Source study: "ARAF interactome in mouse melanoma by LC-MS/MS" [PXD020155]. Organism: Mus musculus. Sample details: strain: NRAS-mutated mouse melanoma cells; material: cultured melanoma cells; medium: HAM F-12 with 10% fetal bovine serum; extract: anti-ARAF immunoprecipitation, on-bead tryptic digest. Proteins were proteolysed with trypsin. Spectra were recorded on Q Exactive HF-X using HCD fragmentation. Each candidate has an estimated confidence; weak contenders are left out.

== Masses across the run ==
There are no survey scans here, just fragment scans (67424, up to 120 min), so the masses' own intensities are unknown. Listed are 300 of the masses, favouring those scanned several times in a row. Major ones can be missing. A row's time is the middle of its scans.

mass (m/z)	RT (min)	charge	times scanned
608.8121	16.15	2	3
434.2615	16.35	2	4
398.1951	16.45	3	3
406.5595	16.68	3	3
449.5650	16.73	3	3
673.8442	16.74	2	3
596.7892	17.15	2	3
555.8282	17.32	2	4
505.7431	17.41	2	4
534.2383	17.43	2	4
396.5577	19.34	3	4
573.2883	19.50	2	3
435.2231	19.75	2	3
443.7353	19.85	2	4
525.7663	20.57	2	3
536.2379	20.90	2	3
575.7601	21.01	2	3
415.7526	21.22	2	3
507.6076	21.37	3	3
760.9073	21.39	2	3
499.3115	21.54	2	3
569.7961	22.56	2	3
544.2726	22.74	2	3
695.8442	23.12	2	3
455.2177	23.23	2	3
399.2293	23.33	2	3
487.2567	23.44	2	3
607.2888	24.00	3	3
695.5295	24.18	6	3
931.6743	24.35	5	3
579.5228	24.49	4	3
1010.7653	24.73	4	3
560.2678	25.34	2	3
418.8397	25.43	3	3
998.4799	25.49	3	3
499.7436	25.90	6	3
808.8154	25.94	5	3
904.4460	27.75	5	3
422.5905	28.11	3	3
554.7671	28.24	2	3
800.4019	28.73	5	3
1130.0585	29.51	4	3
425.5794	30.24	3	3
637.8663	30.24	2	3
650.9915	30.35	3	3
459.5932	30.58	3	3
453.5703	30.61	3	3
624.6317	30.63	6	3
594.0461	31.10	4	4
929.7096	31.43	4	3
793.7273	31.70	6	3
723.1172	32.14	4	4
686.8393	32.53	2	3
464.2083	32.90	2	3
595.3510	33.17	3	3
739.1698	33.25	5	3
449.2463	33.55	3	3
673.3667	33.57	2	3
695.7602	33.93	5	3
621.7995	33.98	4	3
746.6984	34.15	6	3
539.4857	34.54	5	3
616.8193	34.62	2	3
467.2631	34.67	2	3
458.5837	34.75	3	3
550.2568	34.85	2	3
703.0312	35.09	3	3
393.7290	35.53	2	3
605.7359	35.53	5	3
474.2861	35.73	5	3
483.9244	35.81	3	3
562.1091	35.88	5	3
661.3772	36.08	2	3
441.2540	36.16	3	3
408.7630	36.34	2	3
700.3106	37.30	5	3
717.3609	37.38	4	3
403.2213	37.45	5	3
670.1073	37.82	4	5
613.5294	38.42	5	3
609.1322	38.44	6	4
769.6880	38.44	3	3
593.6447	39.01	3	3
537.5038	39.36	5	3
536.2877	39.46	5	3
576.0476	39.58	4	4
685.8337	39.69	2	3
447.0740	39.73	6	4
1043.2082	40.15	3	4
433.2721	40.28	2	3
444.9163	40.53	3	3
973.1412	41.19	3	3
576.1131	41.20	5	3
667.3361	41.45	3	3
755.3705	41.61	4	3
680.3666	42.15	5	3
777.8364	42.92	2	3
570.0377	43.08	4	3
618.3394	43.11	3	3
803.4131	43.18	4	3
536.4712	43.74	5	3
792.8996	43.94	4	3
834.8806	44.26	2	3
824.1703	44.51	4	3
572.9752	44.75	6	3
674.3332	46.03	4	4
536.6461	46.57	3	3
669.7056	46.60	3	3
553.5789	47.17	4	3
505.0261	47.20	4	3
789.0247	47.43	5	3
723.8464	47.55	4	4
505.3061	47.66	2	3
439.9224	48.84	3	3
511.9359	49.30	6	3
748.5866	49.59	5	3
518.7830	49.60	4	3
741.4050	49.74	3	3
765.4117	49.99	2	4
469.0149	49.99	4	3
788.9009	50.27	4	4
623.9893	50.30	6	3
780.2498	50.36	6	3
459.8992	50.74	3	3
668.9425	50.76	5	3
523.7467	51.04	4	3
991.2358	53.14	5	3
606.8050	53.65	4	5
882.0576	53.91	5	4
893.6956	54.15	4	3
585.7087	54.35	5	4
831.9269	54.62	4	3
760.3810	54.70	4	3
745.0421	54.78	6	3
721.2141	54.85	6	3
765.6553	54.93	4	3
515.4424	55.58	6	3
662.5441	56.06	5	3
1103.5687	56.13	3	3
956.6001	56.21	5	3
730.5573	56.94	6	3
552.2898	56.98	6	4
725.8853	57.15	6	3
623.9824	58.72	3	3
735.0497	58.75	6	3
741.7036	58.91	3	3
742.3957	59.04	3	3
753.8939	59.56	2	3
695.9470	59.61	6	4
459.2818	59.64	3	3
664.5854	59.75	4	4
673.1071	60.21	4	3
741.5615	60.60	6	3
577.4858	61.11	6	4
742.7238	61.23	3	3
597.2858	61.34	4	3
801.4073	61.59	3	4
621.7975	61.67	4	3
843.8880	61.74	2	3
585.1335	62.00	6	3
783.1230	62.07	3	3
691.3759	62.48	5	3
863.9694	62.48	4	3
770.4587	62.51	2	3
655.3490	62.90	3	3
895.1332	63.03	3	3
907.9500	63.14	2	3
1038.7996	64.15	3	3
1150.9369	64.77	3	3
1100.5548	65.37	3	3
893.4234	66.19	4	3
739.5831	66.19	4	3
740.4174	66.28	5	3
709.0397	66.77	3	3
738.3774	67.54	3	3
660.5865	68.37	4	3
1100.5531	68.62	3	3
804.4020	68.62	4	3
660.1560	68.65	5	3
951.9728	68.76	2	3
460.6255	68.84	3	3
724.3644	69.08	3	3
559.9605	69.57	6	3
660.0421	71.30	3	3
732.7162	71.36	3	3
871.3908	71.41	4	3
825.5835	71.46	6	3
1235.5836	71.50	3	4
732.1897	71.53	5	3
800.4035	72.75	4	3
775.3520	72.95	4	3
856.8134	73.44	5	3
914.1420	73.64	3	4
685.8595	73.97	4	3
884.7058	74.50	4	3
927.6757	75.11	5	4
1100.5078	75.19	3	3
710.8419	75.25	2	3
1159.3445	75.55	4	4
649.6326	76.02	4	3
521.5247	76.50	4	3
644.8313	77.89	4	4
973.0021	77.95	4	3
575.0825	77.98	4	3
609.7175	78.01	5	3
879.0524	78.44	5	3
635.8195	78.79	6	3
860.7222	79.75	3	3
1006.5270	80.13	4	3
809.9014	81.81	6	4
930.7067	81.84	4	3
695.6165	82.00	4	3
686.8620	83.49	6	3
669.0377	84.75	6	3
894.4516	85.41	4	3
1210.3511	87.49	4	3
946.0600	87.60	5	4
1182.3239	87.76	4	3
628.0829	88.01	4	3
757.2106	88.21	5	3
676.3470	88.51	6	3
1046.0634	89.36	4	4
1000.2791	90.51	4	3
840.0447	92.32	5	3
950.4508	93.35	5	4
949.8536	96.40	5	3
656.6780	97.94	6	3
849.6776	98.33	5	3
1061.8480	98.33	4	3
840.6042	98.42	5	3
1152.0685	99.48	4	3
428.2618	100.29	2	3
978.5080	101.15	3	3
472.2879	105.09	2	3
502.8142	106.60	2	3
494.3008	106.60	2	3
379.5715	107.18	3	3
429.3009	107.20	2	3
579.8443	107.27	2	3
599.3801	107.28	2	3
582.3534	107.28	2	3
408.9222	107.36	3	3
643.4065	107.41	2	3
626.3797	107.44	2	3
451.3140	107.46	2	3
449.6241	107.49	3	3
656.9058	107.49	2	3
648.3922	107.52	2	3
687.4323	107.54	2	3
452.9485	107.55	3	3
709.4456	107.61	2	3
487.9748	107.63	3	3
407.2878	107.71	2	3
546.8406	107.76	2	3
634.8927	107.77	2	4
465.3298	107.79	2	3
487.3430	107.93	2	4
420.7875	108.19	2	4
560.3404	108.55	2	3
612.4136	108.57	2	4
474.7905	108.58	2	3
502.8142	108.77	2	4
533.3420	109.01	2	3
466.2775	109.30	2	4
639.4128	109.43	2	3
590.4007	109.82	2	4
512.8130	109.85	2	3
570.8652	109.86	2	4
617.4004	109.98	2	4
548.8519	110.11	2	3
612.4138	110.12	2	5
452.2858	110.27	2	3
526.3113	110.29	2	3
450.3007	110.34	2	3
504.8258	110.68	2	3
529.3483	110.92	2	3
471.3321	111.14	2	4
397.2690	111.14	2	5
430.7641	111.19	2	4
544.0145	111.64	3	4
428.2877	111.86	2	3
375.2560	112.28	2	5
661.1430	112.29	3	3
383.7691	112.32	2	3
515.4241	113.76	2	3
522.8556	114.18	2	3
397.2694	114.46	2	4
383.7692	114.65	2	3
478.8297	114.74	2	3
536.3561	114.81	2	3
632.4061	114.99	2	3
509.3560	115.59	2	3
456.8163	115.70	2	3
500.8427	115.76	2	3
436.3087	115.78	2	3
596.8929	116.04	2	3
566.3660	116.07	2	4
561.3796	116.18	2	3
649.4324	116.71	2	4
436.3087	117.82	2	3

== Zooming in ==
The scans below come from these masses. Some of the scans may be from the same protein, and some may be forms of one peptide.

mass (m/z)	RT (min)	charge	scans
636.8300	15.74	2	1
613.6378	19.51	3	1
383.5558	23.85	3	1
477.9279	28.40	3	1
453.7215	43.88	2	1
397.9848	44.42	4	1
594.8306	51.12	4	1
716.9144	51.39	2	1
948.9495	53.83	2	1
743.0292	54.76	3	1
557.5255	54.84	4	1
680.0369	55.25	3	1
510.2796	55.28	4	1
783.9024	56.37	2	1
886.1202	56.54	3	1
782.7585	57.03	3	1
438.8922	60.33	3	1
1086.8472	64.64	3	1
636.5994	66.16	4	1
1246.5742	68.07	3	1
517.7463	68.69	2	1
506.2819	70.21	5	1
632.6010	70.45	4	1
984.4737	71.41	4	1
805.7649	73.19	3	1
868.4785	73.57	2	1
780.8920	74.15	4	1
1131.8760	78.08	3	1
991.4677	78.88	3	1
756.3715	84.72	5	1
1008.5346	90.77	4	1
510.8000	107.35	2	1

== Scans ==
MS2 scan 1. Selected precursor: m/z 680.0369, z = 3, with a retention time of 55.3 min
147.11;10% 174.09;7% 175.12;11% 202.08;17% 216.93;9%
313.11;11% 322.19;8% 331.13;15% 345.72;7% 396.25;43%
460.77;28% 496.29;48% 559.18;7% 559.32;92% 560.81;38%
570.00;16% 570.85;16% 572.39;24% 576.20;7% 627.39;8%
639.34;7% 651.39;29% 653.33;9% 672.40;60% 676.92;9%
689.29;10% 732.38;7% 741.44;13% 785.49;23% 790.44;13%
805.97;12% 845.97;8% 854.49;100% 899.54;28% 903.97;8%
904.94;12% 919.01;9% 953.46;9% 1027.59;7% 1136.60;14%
Best hit: NSEPEEVIPSRLDIRVGK (99%)
Fragment assignments: 854.49 y15^2; 572.39 y5; 202.08 b2; 570.00 y15^3; 570.85 y10^2; 331.13 b3; 741.44 y13^2; 805.97 y14^2; 313.11 b3-H2O; 147.11 y1; 676.92 y12^2; 919.01 y16^2; 627.39 y11^2; 845.97 y15-NH3^2; 174.09 a2
Probably mixed in: MSDQNIIPSVTR [z=2] - 175.12 y1; 559.32 y5; 576.20 b5; 672.40 y6; 785.49 y7; 899.54 y8; 1027.59 y9

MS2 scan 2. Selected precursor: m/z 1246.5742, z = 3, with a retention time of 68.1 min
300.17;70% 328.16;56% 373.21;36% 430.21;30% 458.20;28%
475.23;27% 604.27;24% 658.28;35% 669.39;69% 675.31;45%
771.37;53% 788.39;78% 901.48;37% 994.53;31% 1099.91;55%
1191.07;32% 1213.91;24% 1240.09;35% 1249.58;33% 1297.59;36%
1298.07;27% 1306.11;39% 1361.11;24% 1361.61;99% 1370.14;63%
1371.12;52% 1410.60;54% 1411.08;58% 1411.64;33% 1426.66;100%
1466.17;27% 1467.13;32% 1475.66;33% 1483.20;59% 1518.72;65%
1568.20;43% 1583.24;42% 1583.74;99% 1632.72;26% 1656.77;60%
Best hit: GGNVFEALIQDDS[Phospho]EEEEEEEENRVLKPAKPEK (85%)
Fragment assignments: 1426.66 y24-H3PO4^2; 1583.74 y27-H3PO4^2 13C; 788.39 b8; 300.17 a4; 669.39 y6; 1518.72 y26-H3PO4^2; 1370.14 y23-H3PO4^2; 1483.20 y25-H3PO4^2; 328.16 b4; 1410.60 y23-NH3^2; 771.37 b8-NH3; 675.31 b7; 1583.24 y27-H3PO4^2; 1306.11 y22-H3PO4^2; 901.48 b9; 1297.59 y21^2; 373.21 y3; 658.28 b7-NH3; 1475.66 y24^2; 1191.07 y20-H3PO4^2; 458.20 b5-NH3; 475.23 b5; 1213.91 parent-H3PO4^3; 604.27 b6

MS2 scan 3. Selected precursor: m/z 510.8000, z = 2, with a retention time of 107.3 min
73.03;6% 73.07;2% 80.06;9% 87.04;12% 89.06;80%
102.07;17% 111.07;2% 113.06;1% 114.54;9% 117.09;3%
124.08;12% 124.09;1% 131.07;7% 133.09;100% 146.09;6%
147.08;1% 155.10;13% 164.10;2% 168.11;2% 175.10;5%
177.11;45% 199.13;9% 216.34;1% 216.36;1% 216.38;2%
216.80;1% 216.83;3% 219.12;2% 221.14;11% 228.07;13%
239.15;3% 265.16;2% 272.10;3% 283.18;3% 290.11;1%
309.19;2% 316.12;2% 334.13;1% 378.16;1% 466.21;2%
Best hit: unassigned

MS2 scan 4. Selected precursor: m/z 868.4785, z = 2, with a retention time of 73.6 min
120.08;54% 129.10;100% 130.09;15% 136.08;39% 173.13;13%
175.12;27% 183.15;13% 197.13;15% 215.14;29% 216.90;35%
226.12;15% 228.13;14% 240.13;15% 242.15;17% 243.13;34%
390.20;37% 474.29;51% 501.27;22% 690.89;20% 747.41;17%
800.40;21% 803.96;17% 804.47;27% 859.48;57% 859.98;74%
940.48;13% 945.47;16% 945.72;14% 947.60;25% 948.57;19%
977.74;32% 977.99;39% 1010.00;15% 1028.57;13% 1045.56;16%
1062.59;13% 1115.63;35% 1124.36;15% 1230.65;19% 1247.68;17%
Best hit: ELFVNADLYIVAGRR (99%)
Fragment assignments: 859.98 parent-NH3^2; 859.48 parent-H2O^2; 120.08 imm. F; 474.29 y8^2; 136.08 imm. Y; 390.20 b3; 1115.63 y10-H2O; 243.13 b2; 215.14 a2; 175.12 y1; 1230.65 y11-NH3; 747.41 y13^2; 1247.68 y11; 803.96 y14^2; 1045.56 y9-NH3; 228.13 internal VAG; 1062.59 y9

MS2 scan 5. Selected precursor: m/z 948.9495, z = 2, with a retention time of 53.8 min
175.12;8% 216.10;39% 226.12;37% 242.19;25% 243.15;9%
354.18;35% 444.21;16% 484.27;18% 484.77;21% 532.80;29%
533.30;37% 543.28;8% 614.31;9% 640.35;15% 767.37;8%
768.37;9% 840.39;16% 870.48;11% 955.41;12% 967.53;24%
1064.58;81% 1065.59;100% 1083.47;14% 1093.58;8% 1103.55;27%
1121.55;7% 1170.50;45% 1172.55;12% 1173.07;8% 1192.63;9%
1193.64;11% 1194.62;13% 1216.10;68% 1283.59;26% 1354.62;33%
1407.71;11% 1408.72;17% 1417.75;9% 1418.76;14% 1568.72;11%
Best hit: SQIDVALSQDSTYQGER (99%)
Fragment assignments: 1170.50 y10; 216.10 b2; 1354.62 y12; 1283.59 y11; 444.21 b4; 840.39 y7; 1083.47 y9; 955.41 y8; 1568.72 y14; 614.31 b6; 175.12 y1; 543.28 b5

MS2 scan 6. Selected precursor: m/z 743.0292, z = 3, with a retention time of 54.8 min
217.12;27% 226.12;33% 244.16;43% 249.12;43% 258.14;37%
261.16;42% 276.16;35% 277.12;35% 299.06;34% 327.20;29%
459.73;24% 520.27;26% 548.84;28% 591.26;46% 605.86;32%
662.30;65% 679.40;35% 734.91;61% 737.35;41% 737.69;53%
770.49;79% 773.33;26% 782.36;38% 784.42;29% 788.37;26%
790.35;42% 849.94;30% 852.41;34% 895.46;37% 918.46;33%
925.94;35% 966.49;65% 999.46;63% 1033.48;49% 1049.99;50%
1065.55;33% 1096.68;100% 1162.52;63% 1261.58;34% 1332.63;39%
Best hit: KTFFEELAVEDKQAGEEEK (99%)
Fragment assignments: 662.30 y6; 966.49 b8; 999.46 y17^2; 1162.52 y10; 1049.99 y18^2; 1033.48 y9; 591.26 y5; 249.12 internal TF; 790.35 y7; 737.35 parent-NH3^3; 1332.63 y12; 258.14 y2-H2O; 895.46 b7; 925.94 y16^2; 277.12 internal FE; 276.16 y2; 1261.58 y11; 852.41 y15^2; 1065.55 b9; 918.46 y8; 773.33 y7-NH3; 459.73 y8^2

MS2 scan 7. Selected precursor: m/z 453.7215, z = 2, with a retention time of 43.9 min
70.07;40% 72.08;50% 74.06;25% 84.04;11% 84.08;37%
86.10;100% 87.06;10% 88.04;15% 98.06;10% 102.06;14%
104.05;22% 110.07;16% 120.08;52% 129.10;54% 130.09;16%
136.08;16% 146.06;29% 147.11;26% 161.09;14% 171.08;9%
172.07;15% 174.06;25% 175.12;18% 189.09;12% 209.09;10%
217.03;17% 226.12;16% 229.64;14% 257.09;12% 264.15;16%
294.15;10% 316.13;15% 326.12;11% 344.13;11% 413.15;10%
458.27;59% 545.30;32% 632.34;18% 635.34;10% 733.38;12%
Best hit: [Acetyl]-MTSSPVSR (99%)
Fragment assignments: 458.27 y4; 72.08 imm. V; 70.07 imm. P; 545.30 y5; 146.06 a1; 74.06 imm. T; 174.06 b1; 104.05 imm. M; 632.34 y6; 175.12 y1; 264.15 y5-H2O^2; 229.64 y4^2; 257.09 b2-H2O; 733.38 y7; 344.13 b3-H2O

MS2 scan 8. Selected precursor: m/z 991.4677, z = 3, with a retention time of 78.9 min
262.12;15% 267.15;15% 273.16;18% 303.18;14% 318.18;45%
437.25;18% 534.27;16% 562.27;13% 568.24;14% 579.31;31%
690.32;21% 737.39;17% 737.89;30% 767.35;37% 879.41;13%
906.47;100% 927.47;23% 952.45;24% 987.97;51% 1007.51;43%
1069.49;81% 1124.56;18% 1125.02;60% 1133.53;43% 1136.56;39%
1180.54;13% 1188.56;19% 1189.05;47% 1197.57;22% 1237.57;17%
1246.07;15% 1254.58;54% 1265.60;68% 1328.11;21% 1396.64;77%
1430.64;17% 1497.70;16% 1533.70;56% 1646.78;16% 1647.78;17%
Best hit: IGFFNQQYAEQLHMEETPTEYLQR (99%)
Fragment assignments: 906.47 y7; 1396.64 y11; 1265.60 y10; 1125.02 y18-NH3^2; 1533.70 y12; 1254.58 y20^2; 987.97 y16^2; 1189.05 y19-NH3^2; 318.18 b3; 1133.53 y18^2; 1007.51 y8; 1136.56 y9; 767.35 y12^2; 952.45 y15^2; 1197.57 y19^2; 1328.11 y21^2; 690.32 b6-NH3; 1188.56 y19-H2O^2; 1647.78 y13 13C; 1646.78 y13; 1246.07 y20-NH3^2; 262.12 internal FN; 303.18 y2; 562.27 b5-NH3; 1180.54 b10-H2O; 879.41 y14-NH3^2

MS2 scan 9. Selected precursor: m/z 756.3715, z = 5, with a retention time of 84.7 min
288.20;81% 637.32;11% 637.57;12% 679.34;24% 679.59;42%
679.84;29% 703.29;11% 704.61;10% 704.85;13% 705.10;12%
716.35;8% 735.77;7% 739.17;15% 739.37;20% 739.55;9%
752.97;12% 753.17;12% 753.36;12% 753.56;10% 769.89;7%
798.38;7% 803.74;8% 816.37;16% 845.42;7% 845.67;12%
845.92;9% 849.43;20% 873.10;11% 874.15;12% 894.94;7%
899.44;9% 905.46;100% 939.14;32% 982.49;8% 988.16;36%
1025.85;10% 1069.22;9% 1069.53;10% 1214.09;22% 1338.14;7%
Best hit: SPTNSSEIFTPAHEENVRFIYEAWQGVERDLR (90%)
Fragment assignments: 905.46 y22^3; 288.20 y2; 988.16 y24^3; 939.14 y23^3; 679.84 y11^2; 849.43 y20^3; 816.37 b8; 752.97 parent-NH3^5; 753.36 parent-NH3^5 13C2; 753.17 parent-NH3^5 13C; 873.10 y21^3; 703.29 b7; 1025.85 y25^3; 803.74 y19^3; 798.38 b8-H2O

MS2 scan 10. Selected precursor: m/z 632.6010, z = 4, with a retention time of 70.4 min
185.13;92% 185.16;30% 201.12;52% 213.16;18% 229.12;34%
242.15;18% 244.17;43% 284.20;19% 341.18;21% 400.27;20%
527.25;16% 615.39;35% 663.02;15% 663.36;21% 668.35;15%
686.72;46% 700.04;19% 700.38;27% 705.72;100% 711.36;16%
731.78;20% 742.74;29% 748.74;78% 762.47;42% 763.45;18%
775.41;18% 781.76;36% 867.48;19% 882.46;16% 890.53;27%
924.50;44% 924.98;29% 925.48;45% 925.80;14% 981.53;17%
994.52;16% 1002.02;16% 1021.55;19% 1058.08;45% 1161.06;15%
Best hit: ALVEGPLNNLRESLMQFSKPRK (99%)
Fragment assignments: 705.72 y18^3; 185.13 b2; 748.74 y19^3; 201.12 internal SL; 686.72 y17^3; 1058.08 y18^2; 924.50 y15^2; 762.47 y6; 781.76 y20^3; 615.39 y5; 229.12 internal VE; 185.16 internal LV-CO; 890.53 y7; 400.27 y3; 284.20 b3; 867.48 y14^2; 213.16 internal LV

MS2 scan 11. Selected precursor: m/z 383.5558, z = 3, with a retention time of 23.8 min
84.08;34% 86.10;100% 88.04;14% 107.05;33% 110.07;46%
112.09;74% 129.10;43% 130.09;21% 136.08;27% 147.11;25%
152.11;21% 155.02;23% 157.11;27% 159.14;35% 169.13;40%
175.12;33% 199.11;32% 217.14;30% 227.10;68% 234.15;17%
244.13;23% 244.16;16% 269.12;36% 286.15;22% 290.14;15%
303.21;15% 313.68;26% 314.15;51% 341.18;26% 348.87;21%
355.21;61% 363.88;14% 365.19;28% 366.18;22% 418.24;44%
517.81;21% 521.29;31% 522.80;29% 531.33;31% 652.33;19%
Best hit: NLRYAIDRK (99%)
Fragment assignments: 86.10 imm. L/I; 112.09 imm. R-NH3; 418.24 y3; 129.10 y1-H2O; 84.08 imm. K-NH3; 531.33 y4; 136.08 imm. Y; 147.11 y1; 517.81 y8^2; 130.09 y1-NH3; 152.11 y2^2; 303.21 y2; 88.04 imm. D

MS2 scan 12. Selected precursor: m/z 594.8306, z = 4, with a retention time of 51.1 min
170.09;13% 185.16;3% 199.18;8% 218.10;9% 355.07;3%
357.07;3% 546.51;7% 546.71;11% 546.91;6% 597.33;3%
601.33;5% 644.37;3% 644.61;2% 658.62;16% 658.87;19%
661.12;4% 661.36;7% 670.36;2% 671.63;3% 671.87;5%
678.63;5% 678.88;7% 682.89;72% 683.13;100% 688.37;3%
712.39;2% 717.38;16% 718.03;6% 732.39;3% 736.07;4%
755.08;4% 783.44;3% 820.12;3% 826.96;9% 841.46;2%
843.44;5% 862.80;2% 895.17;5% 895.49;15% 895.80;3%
Best hit: LLSSSVHSLLSLEERNKGPGPR (90%)
Fragment assignments: 717.38 y20^3; 895.49 y16^2; 826.96 y15^2; 199.18 a2; 755.08 y21^3; 597.33 y16^3; 783.44 y14^2; 688.37 y19^3; 670.36 y12^2

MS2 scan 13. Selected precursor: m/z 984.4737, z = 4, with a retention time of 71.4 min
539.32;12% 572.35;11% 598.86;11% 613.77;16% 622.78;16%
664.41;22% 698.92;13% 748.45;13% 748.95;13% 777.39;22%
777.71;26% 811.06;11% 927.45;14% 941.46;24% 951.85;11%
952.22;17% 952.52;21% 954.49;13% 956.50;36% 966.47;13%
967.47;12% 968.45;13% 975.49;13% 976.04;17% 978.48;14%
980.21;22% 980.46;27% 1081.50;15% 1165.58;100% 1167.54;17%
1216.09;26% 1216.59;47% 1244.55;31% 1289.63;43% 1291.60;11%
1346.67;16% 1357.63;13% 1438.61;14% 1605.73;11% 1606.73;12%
Best hit: NSSPRSPTNSSEIFTPAHEENVRFIYEAWQGVER (60%)
Fragment assignments: 1165.58 y19^2; 1216.59 y20^2 13C; 1289.63 y21^2; 1244.55 b12; 980.46 parent-NH3^4 13C; 1216.09 y20^2; 777.39 y12^2; 980.21 parent-NH3^4; 622.78 b12^2; 613.77 b12-H2O^2; 1357.63 b13; 1606.73 b15 13C; 811.06 y20^3; 1605.73 b15

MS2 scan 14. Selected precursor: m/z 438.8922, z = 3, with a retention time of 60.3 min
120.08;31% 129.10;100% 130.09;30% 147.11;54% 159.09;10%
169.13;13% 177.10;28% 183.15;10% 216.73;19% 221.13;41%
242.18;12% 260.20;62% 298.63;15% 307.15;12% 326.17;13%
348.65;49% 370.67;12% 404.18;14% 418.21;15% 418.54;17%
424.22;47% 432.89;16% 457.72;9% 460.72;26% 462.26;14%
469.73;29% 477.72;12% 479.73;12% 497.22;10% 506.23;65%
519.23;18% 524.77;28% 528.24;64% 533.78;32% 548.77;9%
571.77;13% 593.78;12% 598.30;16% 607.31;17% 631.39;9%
Best hit: TFKPIDLSDLK with a calcium ion in place of two protons (+37.947 Da) (unlocalised) (90%)
Fragment assignments: 129.10 y1-H2O; 528.24 b9^2; 260.20 y2; 147.11 y1; 221.13 a2; 533.78 y9^2; 120.08 imm. F; 130.09 y1-NH3; 469.73 y8^2; 524.77 y9-H2O^2; 460.72 y8-H2O^2; 519.23 b9-H2O^2; 607.31 y10^2; 598.30 y10-H2O^2; 432.89 parent-H2O^3; 462.26 y4; 370.67 b6^2; 242.18 y2-H2O

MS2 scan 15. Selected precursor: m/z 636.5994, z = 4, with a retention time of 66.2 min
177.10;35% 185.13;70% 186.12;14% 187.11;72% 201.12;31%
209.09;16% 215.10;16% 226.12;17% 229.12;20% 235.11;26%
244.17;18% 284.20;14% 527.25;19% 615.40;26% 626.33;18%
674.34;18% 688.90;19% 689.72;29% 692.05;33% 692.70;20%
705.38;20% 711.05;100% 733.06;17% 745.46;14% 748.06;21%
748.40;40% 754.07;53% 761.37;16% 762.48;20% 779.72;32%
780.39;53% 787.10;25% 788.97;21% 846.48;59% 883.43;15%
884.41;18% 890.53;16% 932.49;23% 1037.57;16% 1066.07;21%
Relative to scan 10, this peptide measures about 15.99 Da heavier. The peaks in common include scan 10's b2, b3, y5, y6 and y7. Shifted by that mass, divided by the ion's charge: scan 10's y15^2 to 932.49, y17^3 to 692.05, y18^2 to 1066.07, y18^3 to 711.05, y19^3 to 754.07.
Best hit: ALVEGPLNNLRESLM[Oxidation]QFSKPRK (90%)
Fragment assignments: 711.05 y18^3; 185.13 b2; 754.07 y19^3; 692.05 y17^3; 615.40 y5; 787.10 y20^3; 932.49 y15^2; 1066.07 y18^2; 762.48 y6; 890.53 y7; 1037.57 y8; 284.20 b3

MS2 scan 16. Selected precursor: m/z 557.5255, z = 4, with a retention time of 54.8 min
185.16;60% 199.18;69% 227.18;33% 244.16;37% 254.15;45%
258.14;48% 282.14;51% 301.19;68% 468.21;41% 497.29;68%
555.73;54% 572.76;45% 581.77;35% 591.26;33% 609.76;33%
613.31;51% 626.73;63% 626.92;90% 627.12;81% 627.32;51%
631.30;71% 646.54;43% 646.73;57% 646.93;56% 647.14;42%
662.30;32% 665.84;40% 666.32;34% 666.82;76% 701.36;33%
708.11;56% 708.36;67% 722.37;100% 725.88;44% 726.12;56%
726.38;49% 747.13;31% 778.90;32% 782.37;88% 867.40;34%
Best hit: KTFFEELAVEDKQAGEEEK (90%)
Fragment assignments: 782.37 b6; 666.82 y12^2; 631.30 y11^2; 258.14 y2-H2O; 572.76 y10-H2O^2; 581.77 y10^2; 591.26 y5; 662.30 y6

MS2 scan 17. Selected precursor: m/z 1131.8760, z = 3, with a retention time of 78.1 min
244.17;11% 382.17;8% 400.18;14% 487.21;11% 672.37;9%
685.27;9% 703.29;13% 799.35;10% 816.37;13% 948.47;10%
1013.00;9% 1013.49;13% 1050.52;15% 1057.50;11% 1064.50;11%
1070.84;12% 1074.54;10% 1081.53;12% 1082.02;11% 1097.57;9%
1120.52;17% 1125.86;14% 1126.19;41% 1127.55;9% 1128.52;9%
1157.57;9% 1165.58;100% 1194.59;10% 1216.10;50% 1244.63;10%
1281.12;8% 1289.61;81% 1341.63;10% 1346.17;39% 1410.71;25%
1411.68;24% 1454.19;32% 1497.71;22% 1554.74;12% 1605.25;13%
Best hit: SPTNSSEIFTPAHEENVRFIYEAWQGVER (90%)
Fragment assignments: 1165.58 y19^2; 1289.61 y21^2; 1216.10 y20^2; 1126.19 parent-NH3^3; 1346.17 y22^2; 1454.19 y24^2; 1410.71 y23^2; 1497.71 y25^2; 1120.52 y9-NH3; 1125.86 parent-H2O^3; 400.18 b4; 1013.49 y16^2 13C; 1605.25 y27^2; 703.29 b7; 816.37 b8; 1081.53 y17^2; 1554.74 y26^2; 1064.50 b10; 487.21 b5; 948.47 y15^2; 799.35 b8-NH3; 1013.00 y16^2; 685.27 b7-H2O; 382.17 b4-H2O; 1281.12 y21-NH3^2

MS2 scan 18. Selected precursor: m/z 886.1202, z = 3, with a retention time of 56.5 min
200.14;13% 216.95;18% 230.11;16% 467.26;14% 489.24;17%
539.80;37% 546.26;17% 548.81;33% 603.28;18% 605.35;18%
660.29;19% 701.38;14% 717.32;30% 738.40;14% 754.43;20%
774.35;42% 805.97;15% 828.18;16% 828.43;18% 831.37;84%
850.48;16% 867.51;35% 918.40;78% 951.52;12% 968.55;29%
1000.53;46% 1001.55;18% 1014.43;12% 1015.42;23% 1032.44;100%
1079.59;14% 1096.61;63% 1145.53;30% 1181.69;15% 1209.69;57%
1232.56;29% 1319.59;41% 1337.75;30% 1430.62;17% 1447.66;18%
Best hit: QVLRQELTQIQSSLNSGGGGGGGGGGGGK (99%)
Fragment assignments: 1032.44 y15; 831.37 y13; 918.40 y14; 1096.61 b9; 1209.69 b10; 774.35 y12; 1319.59 y18; 539.80 b9-H2O^2; 867.51 b7; 548.81 b9^2; 717.32 y11; 1145.53 y16; 1337.75 b11; 968.55 b8; 1232.56 y17; 1015.42 y15-NH3; 754.43 b6; 1447.66 y19; 605.35 b10^2; 603.28 y9; 1430.62 y19-NH3; 546.26 y8; 489.24 y7; 230.11 internal TQ; 850.48 b7-NH3; 1181.69 a10; 1079.59 b9-NH3; 200.14 a2; 1014.43 y15-H2O; 951.52 b8-NH3

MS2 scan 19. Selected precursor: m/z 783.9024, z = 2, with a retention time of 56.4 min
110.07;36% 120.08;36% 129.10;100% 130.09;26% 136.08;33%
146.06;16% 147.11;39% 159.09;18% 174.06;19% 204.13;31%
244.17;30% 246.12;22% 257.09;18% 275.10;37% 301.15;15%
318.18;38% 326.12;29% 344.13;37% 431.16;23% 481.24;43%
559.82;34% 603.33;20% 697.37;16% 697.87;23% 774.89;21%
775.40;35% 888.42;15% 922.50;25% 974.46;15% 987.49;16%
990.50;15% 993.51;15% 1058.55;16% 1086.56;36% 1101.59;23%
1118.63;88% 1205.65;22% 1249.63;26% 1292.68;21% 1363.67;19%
Against scan 7, this peptide measures about 660.36 Da heavier. Shared peaks include scan 7's b1. Shifted by that mass, divided by the ion's charge: scan 7's y4 to 1118.63 (y10 here), y4^2 to 559.82 (y10^2 here), y5 to 1205.65 (y11 here), y6 to 1292.68 (y12 here).
Best hit: [Acetyl]-MTSSPVSRVVYNGK (99%)
Fragment assignments: 129.10 y1-H2O; 1118.63 y10; 481.24 y4; 147.11 y1; 318.18 y3; 275.10 b2; 344.13 b3-H2O; 1086.56 b10; 775.40 parent-NH3^2; 559.82 y10^2; 136.08 imm. Y; 204.13 y2; 1249.63 b11; 130.09 y1-NH3; 922.50 y8; 697.87 y13^2 13C; 431.16 b4-H2O; 1101.59 y10-NH3; 1205.65 y11; 1292.68 y12; 774.89 parent-H2O^2; 603.33 y11^2; 174.06 b1; 1363.67 b12; 257.09 b2-H2O; 697.37 y13^2; 146.06 a1; 987.49 b9; 888.42 b8; 301.15 y3-NH3

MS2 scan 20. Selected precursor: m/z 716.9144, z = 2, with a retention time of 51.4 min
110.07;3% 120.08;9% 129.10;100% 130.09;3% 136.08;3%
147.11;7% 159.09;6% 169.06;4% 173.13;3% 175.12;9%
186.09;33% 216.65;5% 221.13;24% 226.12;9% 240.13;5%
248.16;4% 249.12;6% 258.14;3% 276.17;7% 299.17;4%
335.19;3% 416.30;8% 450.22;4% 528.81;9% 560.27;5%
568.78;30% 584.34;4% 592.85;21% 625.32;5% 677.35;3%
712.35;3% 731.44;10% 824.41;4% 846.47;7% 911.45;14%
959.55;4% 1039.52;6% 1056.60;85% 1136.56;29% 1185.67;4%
Best hit: TFKPIDLSDLKR (99%)
Fragment assignments: 1056.60 y9; 221.13 a2; 592.85 y10^2; 731.44 y6; 120.08 imm. F; 528.81 y9^2; 175.12 y1; 416.30 y3; 846.47 y7; 249.12 b2; 959.55 y8; 584.34 y10-NH3^2

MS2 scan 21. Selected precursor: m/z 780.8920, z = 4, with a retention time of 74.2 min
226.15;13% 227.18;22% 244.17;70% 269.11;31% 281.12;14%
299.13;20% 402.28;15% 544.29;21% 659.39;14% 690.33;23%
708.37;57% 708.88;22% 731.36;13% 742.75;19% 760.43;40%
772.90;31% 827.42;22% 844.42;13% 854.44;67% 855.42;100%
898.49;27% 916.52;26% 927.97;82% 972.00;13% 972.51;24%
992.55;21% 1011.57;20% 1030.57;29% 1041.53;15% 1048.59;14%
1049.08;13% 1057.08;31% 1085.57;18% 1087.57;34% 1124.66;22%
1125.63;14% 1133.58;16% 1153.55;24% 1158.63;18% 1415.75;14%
Best hit: MHPALSAFPSNIFYEGSLQNGVTAADRVK (99%)
Fragment assignments: 855.42 b8; 927.97 y17^2; 854.44 y16^2; 760.43 y7; 269.11 b2; 772.90 y15^2; 1030.57 y10; 916.52 y9; 1153.55 b11; 690.33 b7-H2O; 827.42 a8; 299.13 internal PSN; 1158.63 y11; 1133.58 y21^2; 1041.53 y19^2; 402.28 y3; 659.39 y6; 1415.75 y14; 281.12 internal PSN-H2O
Probably mixed in: ILEDDLKAIIKPQYVDQIPK [z=3] - 227.18 b2; 244.17 y2; 898.49 b8; 1011.57 b9; 1087.57 y9; 1124.66 b10

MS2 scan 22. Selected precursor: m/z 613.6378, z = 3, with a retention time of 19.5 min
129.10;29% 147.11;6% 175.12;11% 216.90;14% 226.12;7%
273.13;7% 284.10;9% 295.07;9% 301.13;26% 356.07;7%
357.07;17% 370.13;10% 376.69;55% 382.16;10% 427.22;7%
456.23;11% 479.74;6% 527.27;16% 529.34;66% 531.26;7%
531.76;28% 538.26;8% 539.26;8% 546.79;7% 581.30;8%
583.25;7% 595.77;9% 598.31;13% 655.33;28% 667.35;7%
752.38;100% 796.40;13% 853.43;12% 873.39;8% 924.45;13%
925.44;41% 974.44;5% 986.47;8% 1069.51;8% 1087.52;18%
Best hit: KEKDQDELTPGAAGHSR (99%)
Fragment assignments: 752.38 y8; 376.69 y8^2; 655.33 y7; 1087.52 b9; 527.27 y5; 598.31 y6; 853.43 y9; 456.23 y4; 175.12 y1; 986.47 b8; 1069.51 b9-H2O; 873.39 b7; 226.12 internal PGA; 427.22 y9^2

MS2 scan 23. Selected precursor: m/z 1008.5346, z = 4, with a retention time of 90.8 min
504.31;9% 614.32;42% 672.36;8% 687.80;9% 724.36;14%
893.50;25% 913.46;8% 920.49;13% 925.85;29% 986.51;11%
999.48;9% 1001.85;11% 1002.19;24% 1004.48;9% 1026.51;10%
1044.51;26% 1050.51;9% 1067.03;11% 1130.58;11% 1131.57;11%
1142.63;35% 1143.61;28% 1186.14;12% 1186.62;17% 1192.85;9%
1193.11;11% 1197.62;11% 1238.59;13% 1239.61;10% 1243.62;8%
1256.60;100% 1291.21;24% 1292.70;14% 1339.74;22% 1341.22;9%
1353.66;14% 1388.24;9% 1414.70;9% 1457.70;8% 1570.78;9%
Best hit: EYTVRFTFPDPPPLSPPVLGLHGVTFGYEGQKPLFK (60%)
Fragment assignments: 1256.60 b10; 1142.63 y21^2; 925.85 y26^3; 1044.51 b8; 893.50 y25^3; 1291.21 y24^2; 1339.74 y25^2; 1353.66 b11; 1238.59 b10-H2O; 1186.14 y22^2; 1026.51 b8-H2O; 504.31 y4; 1388.24 y26^2

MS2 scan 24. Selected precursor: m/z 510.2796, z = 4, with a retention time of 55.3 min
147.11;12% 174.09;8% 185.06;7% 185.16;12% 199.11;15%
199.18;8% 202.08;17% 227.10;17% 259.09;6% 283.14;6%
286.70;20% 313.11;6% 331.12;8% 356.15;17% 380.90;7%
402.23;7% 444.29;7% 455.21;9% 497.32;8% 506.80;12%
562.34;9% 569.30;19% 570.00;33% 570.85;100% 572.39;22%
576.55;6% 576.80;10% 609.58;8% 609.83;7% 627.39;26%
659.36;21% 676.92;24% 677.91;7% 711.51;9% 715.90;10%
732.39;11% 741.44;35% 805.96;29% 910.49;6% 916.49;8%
The same neutral mass as scan 1, at another charge and at about the same time. Recurring here: that scan's y1, y5, y10^2, y11^2, y12^2, y13^2, y14^2 and y15^3.
Best hit: NSEPEEVIPSRLDIRVGK (99%)
Fragment assignments: 570.85 y10^2; 741.44 y13^2; 570.00 y15^3; 805.96 y14^2; 627.39 y11^2; 676.92 y12^2; 572.39 y5; 286.70 y5^2; 569.30 internal PSRLD; 227.10 internal EP; 356.15 internal EPE; 202.08 b2; 199.11 internal EP-CO; 147.11 y1; 455.21 internal PEEV; 562.34 y10-NH3^2; 331.12 b3; 174.09 a2; 185.06 b2-NH3; 380.90 y10^3; 313.11 b3-H2O; 910.49 y16-NH3^2; 259.09 internal EE

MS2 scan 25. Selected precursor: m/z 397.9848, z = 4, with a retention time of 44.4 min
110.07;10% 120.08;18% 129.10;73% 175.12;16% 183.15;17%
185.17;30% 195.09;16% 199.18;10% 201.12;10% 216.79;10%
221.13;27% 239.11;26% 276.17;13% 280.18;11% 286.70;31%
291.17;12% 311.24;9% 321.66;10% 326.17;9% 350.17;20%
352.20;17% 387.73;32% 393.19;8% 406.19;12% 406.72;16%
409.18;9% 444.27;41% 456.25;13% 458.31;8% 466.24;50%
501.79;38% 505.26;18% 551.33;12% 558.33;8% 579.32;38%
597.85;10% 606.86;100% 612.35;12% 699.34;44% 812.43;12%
Best hit: TFKPIDLSDLKRR (99%)
Fragment assignments: 606.86 y10^2; 444.27 y7^2; 501.79 y8^2; 387.73 y6^2; 286.70 y4^2; 221.13 a2; 120.08 imm. F; 175.12 y1; 597.85 y10-H2O^2; 326.17 internal PID; 558.33 y9^2

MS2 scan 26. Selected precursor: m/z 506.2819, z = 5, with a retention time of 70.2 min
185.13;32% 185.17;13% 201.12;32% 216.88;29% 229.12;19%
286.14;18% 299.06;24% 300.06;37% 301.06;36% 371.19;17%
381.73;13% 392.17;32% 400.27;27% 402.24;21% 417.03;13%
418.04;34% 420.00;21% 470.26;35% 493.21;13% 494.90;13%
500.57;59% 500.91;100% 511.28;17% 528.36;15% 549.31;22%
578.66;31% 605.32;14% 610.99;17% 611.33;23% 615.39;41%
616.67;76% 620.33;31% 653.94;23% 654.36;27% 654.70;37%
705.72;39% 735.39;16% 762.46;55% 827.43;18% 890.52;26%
Same neutral mass as scan 10, in a different charge state and at about the same time. Recurring here: that scan's b2, y3, y5, y6, y7 and y18^3.
Best hit: ALVEGPLNNLRESLMQFSKPRK (99%)
Fragment assignments: 616.67 y15^3; 762.46 y6; 615.39 y5; 705.72 y18^3; 654.70 y16^3 13C; 470.26 b5; 185.13 b2; 578.66 y14^3; 400.27 y3; 654.36 y16^3; 890.52 y7; 286.14 internal VEG; 511.28 y8^2; 528.36 y4; 381.73 y6^2

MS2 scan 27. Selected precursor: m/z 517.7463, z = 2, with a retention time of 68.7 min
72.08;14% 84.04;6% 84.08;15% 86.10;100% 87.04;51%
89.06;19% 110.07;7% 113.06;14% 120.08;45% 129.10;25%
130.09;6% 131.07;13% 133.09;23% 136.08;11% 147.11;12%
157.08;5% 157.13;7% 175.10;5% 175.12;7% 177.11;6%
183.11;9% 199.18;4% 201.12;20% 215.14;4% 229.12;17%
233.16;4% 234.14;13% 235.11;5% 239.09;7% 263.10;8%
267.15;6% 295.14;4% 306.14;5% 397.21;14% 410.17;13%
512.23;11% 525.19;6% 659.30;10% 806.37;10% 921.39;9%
Best hit: IDFFDYSK (99%)
Fragment assignments: 86.10 imm. L/I; 120.08 imm. F; 129.10 y1-H2O; 201.12 a2; 229.12 b2; 84.08 imm. K-NH3; 397.21 y3; 410.17 internal DFF; 234.14 y2; 147.11 y1; 136.08 imm. Y; 512.23 y4; 806.37 y6; 659.30 y5; 921.39 y7; 263.10 internal DF; 130.09 y1-NH3; 525.19 internal DFFD; 267.15 internal FF-CO; 235.11 internal DF-CO; 295.14 internal FF

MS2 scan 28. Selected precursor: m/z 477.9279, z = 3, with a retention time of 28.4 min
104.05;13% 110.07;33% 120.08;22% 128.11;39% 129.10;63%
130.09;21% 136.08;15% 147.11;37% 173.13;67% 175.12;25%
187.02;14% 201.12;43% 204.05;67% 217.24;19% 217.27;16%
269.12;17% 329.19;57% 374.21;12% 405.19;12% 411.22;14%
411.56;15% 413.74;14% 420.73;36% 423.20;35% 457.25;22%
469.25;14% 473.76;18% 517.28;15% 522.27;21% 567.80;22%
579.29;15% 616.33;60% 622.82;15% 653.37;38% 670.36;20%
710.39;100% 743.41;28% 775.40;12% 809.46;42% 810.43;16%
Best hit: VTPTSHVGPVQPGR (99%)
Fragment assignments: 710.39 y7; 173.13 a2; 616.33 y12^2; 329.19 y3; 201.12 b2; 809.46 y8; 653.37 y6; 423.20 internal PTSH; 110.07 imm. H; 175.12 y1; 457.25 y4; 567.80 y11^2; 522.27 internal PTSHV; 473.76 y9^2; 517.28 y10^2; 579.29 internal PTSHVG; 411.56 y12^3 13C; 411.22 y12^3

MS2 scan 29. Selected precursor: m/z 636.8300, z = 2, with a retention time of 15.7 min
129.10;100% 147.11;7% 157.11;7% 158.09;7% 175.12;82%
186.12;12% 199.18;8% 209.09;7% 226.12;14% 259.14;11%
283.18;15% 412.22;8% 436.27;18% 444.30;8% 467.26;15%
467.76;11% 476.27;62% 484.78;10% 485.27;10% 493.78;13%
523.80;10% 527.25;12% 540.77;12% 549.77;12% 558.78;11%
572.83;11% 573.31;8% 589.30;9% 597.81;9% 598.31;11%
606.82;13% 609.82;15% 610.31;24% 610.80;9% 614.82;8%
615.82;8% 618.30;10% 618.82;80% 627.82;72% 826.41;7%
Best hit: unknown

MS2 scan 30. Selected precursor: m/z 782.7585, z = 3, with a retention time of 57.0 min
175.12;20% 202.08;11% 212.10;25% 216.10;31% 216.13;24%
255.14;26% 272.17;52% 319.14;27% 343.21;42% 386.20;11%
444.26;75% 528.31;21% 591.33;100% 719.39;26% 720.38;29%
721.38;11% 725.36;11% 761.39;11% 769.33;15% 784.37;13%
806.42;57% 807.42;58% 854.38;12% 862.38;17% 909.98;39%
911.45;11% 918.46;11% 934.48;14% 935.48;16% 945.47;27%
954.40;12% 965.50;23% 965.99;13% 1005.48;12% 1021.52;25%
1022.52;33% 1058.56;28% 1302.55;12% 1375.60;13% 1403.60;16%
Best hit: ALSKQPLWNHLLSYYKEQK (60%)
Fragment assignments: 909.98 y14^2; 1058.56 y8; 945.47 y7; 965.50 y15-NH3^2; 528.31 b5; 386.20 y3-H2O

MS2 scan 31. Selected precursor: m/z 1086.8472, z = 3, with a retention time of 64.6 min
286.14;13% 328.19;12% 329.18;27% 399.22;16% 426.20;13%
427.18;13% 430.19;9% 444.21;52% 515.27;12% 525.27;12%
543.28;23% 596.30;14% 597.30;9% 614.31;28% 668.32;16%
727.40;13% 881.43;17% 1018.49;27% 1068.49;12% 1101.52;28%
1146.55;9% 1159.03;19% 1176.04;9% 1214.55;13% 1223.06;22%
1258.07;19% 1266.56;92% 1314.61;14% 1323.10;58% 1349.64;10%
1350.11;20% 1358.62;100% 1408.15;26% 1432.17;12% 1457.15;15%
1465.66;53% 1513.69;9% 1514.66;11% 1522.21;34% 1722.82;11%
Against scan 5, the neutral mass is about 1361.64 Da heavier. Recurring here: that scan's b4, b5 and b6.
Best hit: SQIDVALSQDSTYQGERAYQHGGVTGLSQY (90%)
Fragment assignments: 1358.62 y25^2; 1266.56 y23^2; 1323.10 y24^2; 1465.66 y27^2; 444.21 b4; 1522.21 y28^2; 1101.52 y20^2; 614.31 b6; 329.18 b3; 1018.49 y10; 1408.15 y26^2; 543.28 b5; 1223.06 y22^2; 1350.11 y25-NH3^2; 1159.03 y21^2; 1258.07 y23-NH3^2; 881.43 y9; 399.22 internal IDVA; 668.32 y6; 1457.15 y27-NH3^2; 596.30 b6-H2O; 1314.61 y24-NH3^2; 286.14 internal DVA; 427.18 b4-NH3; 1214.55 y22-NH3^2; 426.20 b4-H2O; 727.40 b7; 328.19 internal IDV; 525.27 b5-H2O; 1722.82 y16; 1349.64 y25-H2O^2; 1513.69 y28-NH3^2; 597.30 b6-NH3; 1146.55 y11

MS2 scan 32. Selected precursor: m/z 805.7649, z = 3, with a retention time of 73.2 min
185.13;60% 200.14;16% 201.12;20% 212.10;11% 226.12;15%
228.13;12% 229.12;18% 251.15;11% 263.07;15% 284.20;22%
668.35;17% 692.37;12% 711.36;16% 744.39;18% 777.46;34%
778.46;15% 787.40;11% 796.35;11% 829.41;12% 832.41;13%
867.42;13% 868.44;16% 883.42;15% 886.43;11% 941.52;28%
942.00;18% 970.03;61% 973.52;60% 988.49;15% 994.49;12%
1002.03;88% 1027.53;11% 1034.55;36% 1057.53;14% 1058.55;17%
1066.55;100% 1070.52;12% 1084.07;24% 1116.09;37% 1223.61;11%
Compared with scan 15, the neutral mass is about 128.10 Da lighter. Recurring here: scan 15's b2 and b3. Moved by the same mass, divided by the ion's charge: scan 15's y18^2 to 1002.03 (y17^2 here), y20^3 to 744.39 (y19^3 here).
Best hit: ALVEGPLNNLRESLM[Oxidation]QFSKPR (90%)
Fragment assignments: 1066.55 y18^2; 1002.03 y17^2; 970.03 y17-CH4SO^2; 185.13 b2; 973.52 y16^2; 1116.09 y19^2; 1034.55 y18-CH4SO^2; 941.52 y16-CH4SO^2; 284.20 b3; 201.12 internal SL; 744.39 y19^3; 229.12 internal VE; 200.14 internal LN-CO; 228.13 internal LN

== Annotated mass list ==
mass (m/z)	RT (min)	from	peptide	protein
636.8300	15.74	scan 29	no label	-
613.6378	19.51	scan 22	KEKDQDELTPGAAGHSR	Safb2
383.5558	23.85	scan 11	NLRYAIDRK	Apobec3
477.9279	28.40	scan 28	VTPTSHVGPVQPGR	Zcchc14
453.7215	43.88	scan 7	[Acetyl]-MTSSPVSR	Mcrip1
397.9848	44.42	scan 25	TFKPIDLSDLKRR	Mcrip1
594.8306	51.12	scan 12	LLSSSVHSLLSLEERNKGPGPR	Zcchc14
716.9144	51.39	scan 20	TFKPIDLSDLKR	Mcrip1
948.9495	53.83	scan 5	SQIDVALSQDSTYQGER	Upf1
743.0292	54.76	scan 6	KTFFEELAVEDKQAGEEEK	Abcf1
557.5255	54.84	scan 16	KTFFEELAVEDKQAGEEEK	Abcf1
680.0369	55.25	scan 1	NSEPEEVIPSRLDIRVGK	Yars1
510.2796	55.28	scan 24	NSEPEEVIPSRLDIRVGK	Yars1
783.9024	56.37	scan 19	[Acetyl]-MTSSPVSRVVYNGK	Mcrip1
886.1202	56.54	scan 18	QVLRQELTQIQSSLNSGGGGGGGGGGGGK	Zcchc14
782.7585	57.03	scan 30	ALSKQPLWNHLLSYYKEQK (uncertain)	Upf1, if the peptide is right
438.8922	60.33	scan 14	TFKPIDLSDLK plus a calcium ion in place of two protons (+37.947 Da), site not determined	Mcrip1
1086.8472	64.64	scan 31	SQIDVALSQDSTYQGERAYQHGGVTGLSQY	Upf1
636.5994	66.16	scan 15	ALVEGPLNNLRESLM[Oxidation]QFSKPRK	Upf1
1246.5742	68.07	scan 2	GGNVFEALIQDDS[Phospho]EEEEEEEENRVLKPAKPEK	Abcf1
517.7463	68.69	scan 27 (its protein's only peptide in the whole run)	IDFFDYSK	Rnf216 (rests on one peptide)
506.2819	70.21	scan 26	ALVEGPLNNLRESLMQFSKPRK	Upf1
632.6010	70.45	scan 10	ALVEGPLNNLRESLMQFSKPRK	Upf1
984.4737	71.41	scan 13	NSSPRSPTNSSEIFTPAHEENVRFIYEAWQGVER (uncertain)	Mcrip1, if the peptide is right
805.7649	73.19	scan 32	ALVEGPLNNLRESLM[Oxidation]QFSKPR	Upf1
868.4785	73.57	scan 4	ELFVNADLYIVAGRR	Abcf1
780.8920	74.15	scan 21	MHPALSAFPSNIFYEGSLQNGVTAADRVK	Upf1
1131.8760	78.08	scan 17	SPTNSSEIFTPAHEENVRFIYEAWQGVER	Mcrip1
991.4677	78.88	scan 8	IGFFNQQYAEQLHMEETPTEYLQR	Abcf1
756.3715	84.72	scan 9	SPTNSSEIFTPAHEENVRFIYEAWQGVERDLR	Mcrip1
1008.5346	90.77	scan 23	EYTVRFTFPDPPPLSPPVLGLHGVTFGYEGQKPLFK (uncertain)	Abcf1, if the peptide is right
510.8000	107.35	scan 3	no label	-

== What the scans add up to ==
- Scans 2, 4, 6, 8 and 16: 4 peptides of ATP-binding cassette sub-family F member 1 (Abcf1, Q6P542). These scans cover residues 39-57, 126-157, 309-323 and 682-705 of its 837 residues. Scan 23 may belong here too.
- Scans 5, 10, 15, 21, 26, 31 and 32: 5 peptides of Regulator of nonsense transcripts 1 (Upf1, Q9EPU0). These scans cover residues 710-738, 903-924 and 1095-1124 of its 1124 residues. Scan 30 may belong here too.
- Scans 7, 9, 14, 17, 19, 20 and 25: 7 peptides of Mapk-regulated corepressor-interacting protein 1 (Mcrip1, Q3UGS4). These scans cover residues 1-14, 21-52 and 77-89 of its 97 residues. Scan 13 may belong here too.
- Scans 12, 18 and 28: 3 peptides of Zinc finger CCHC domain-containing protein 14 (Zcchc14, Q8VIG0). These scans cover residues 14-42, 385-398 and 532-553 of its 956 residues.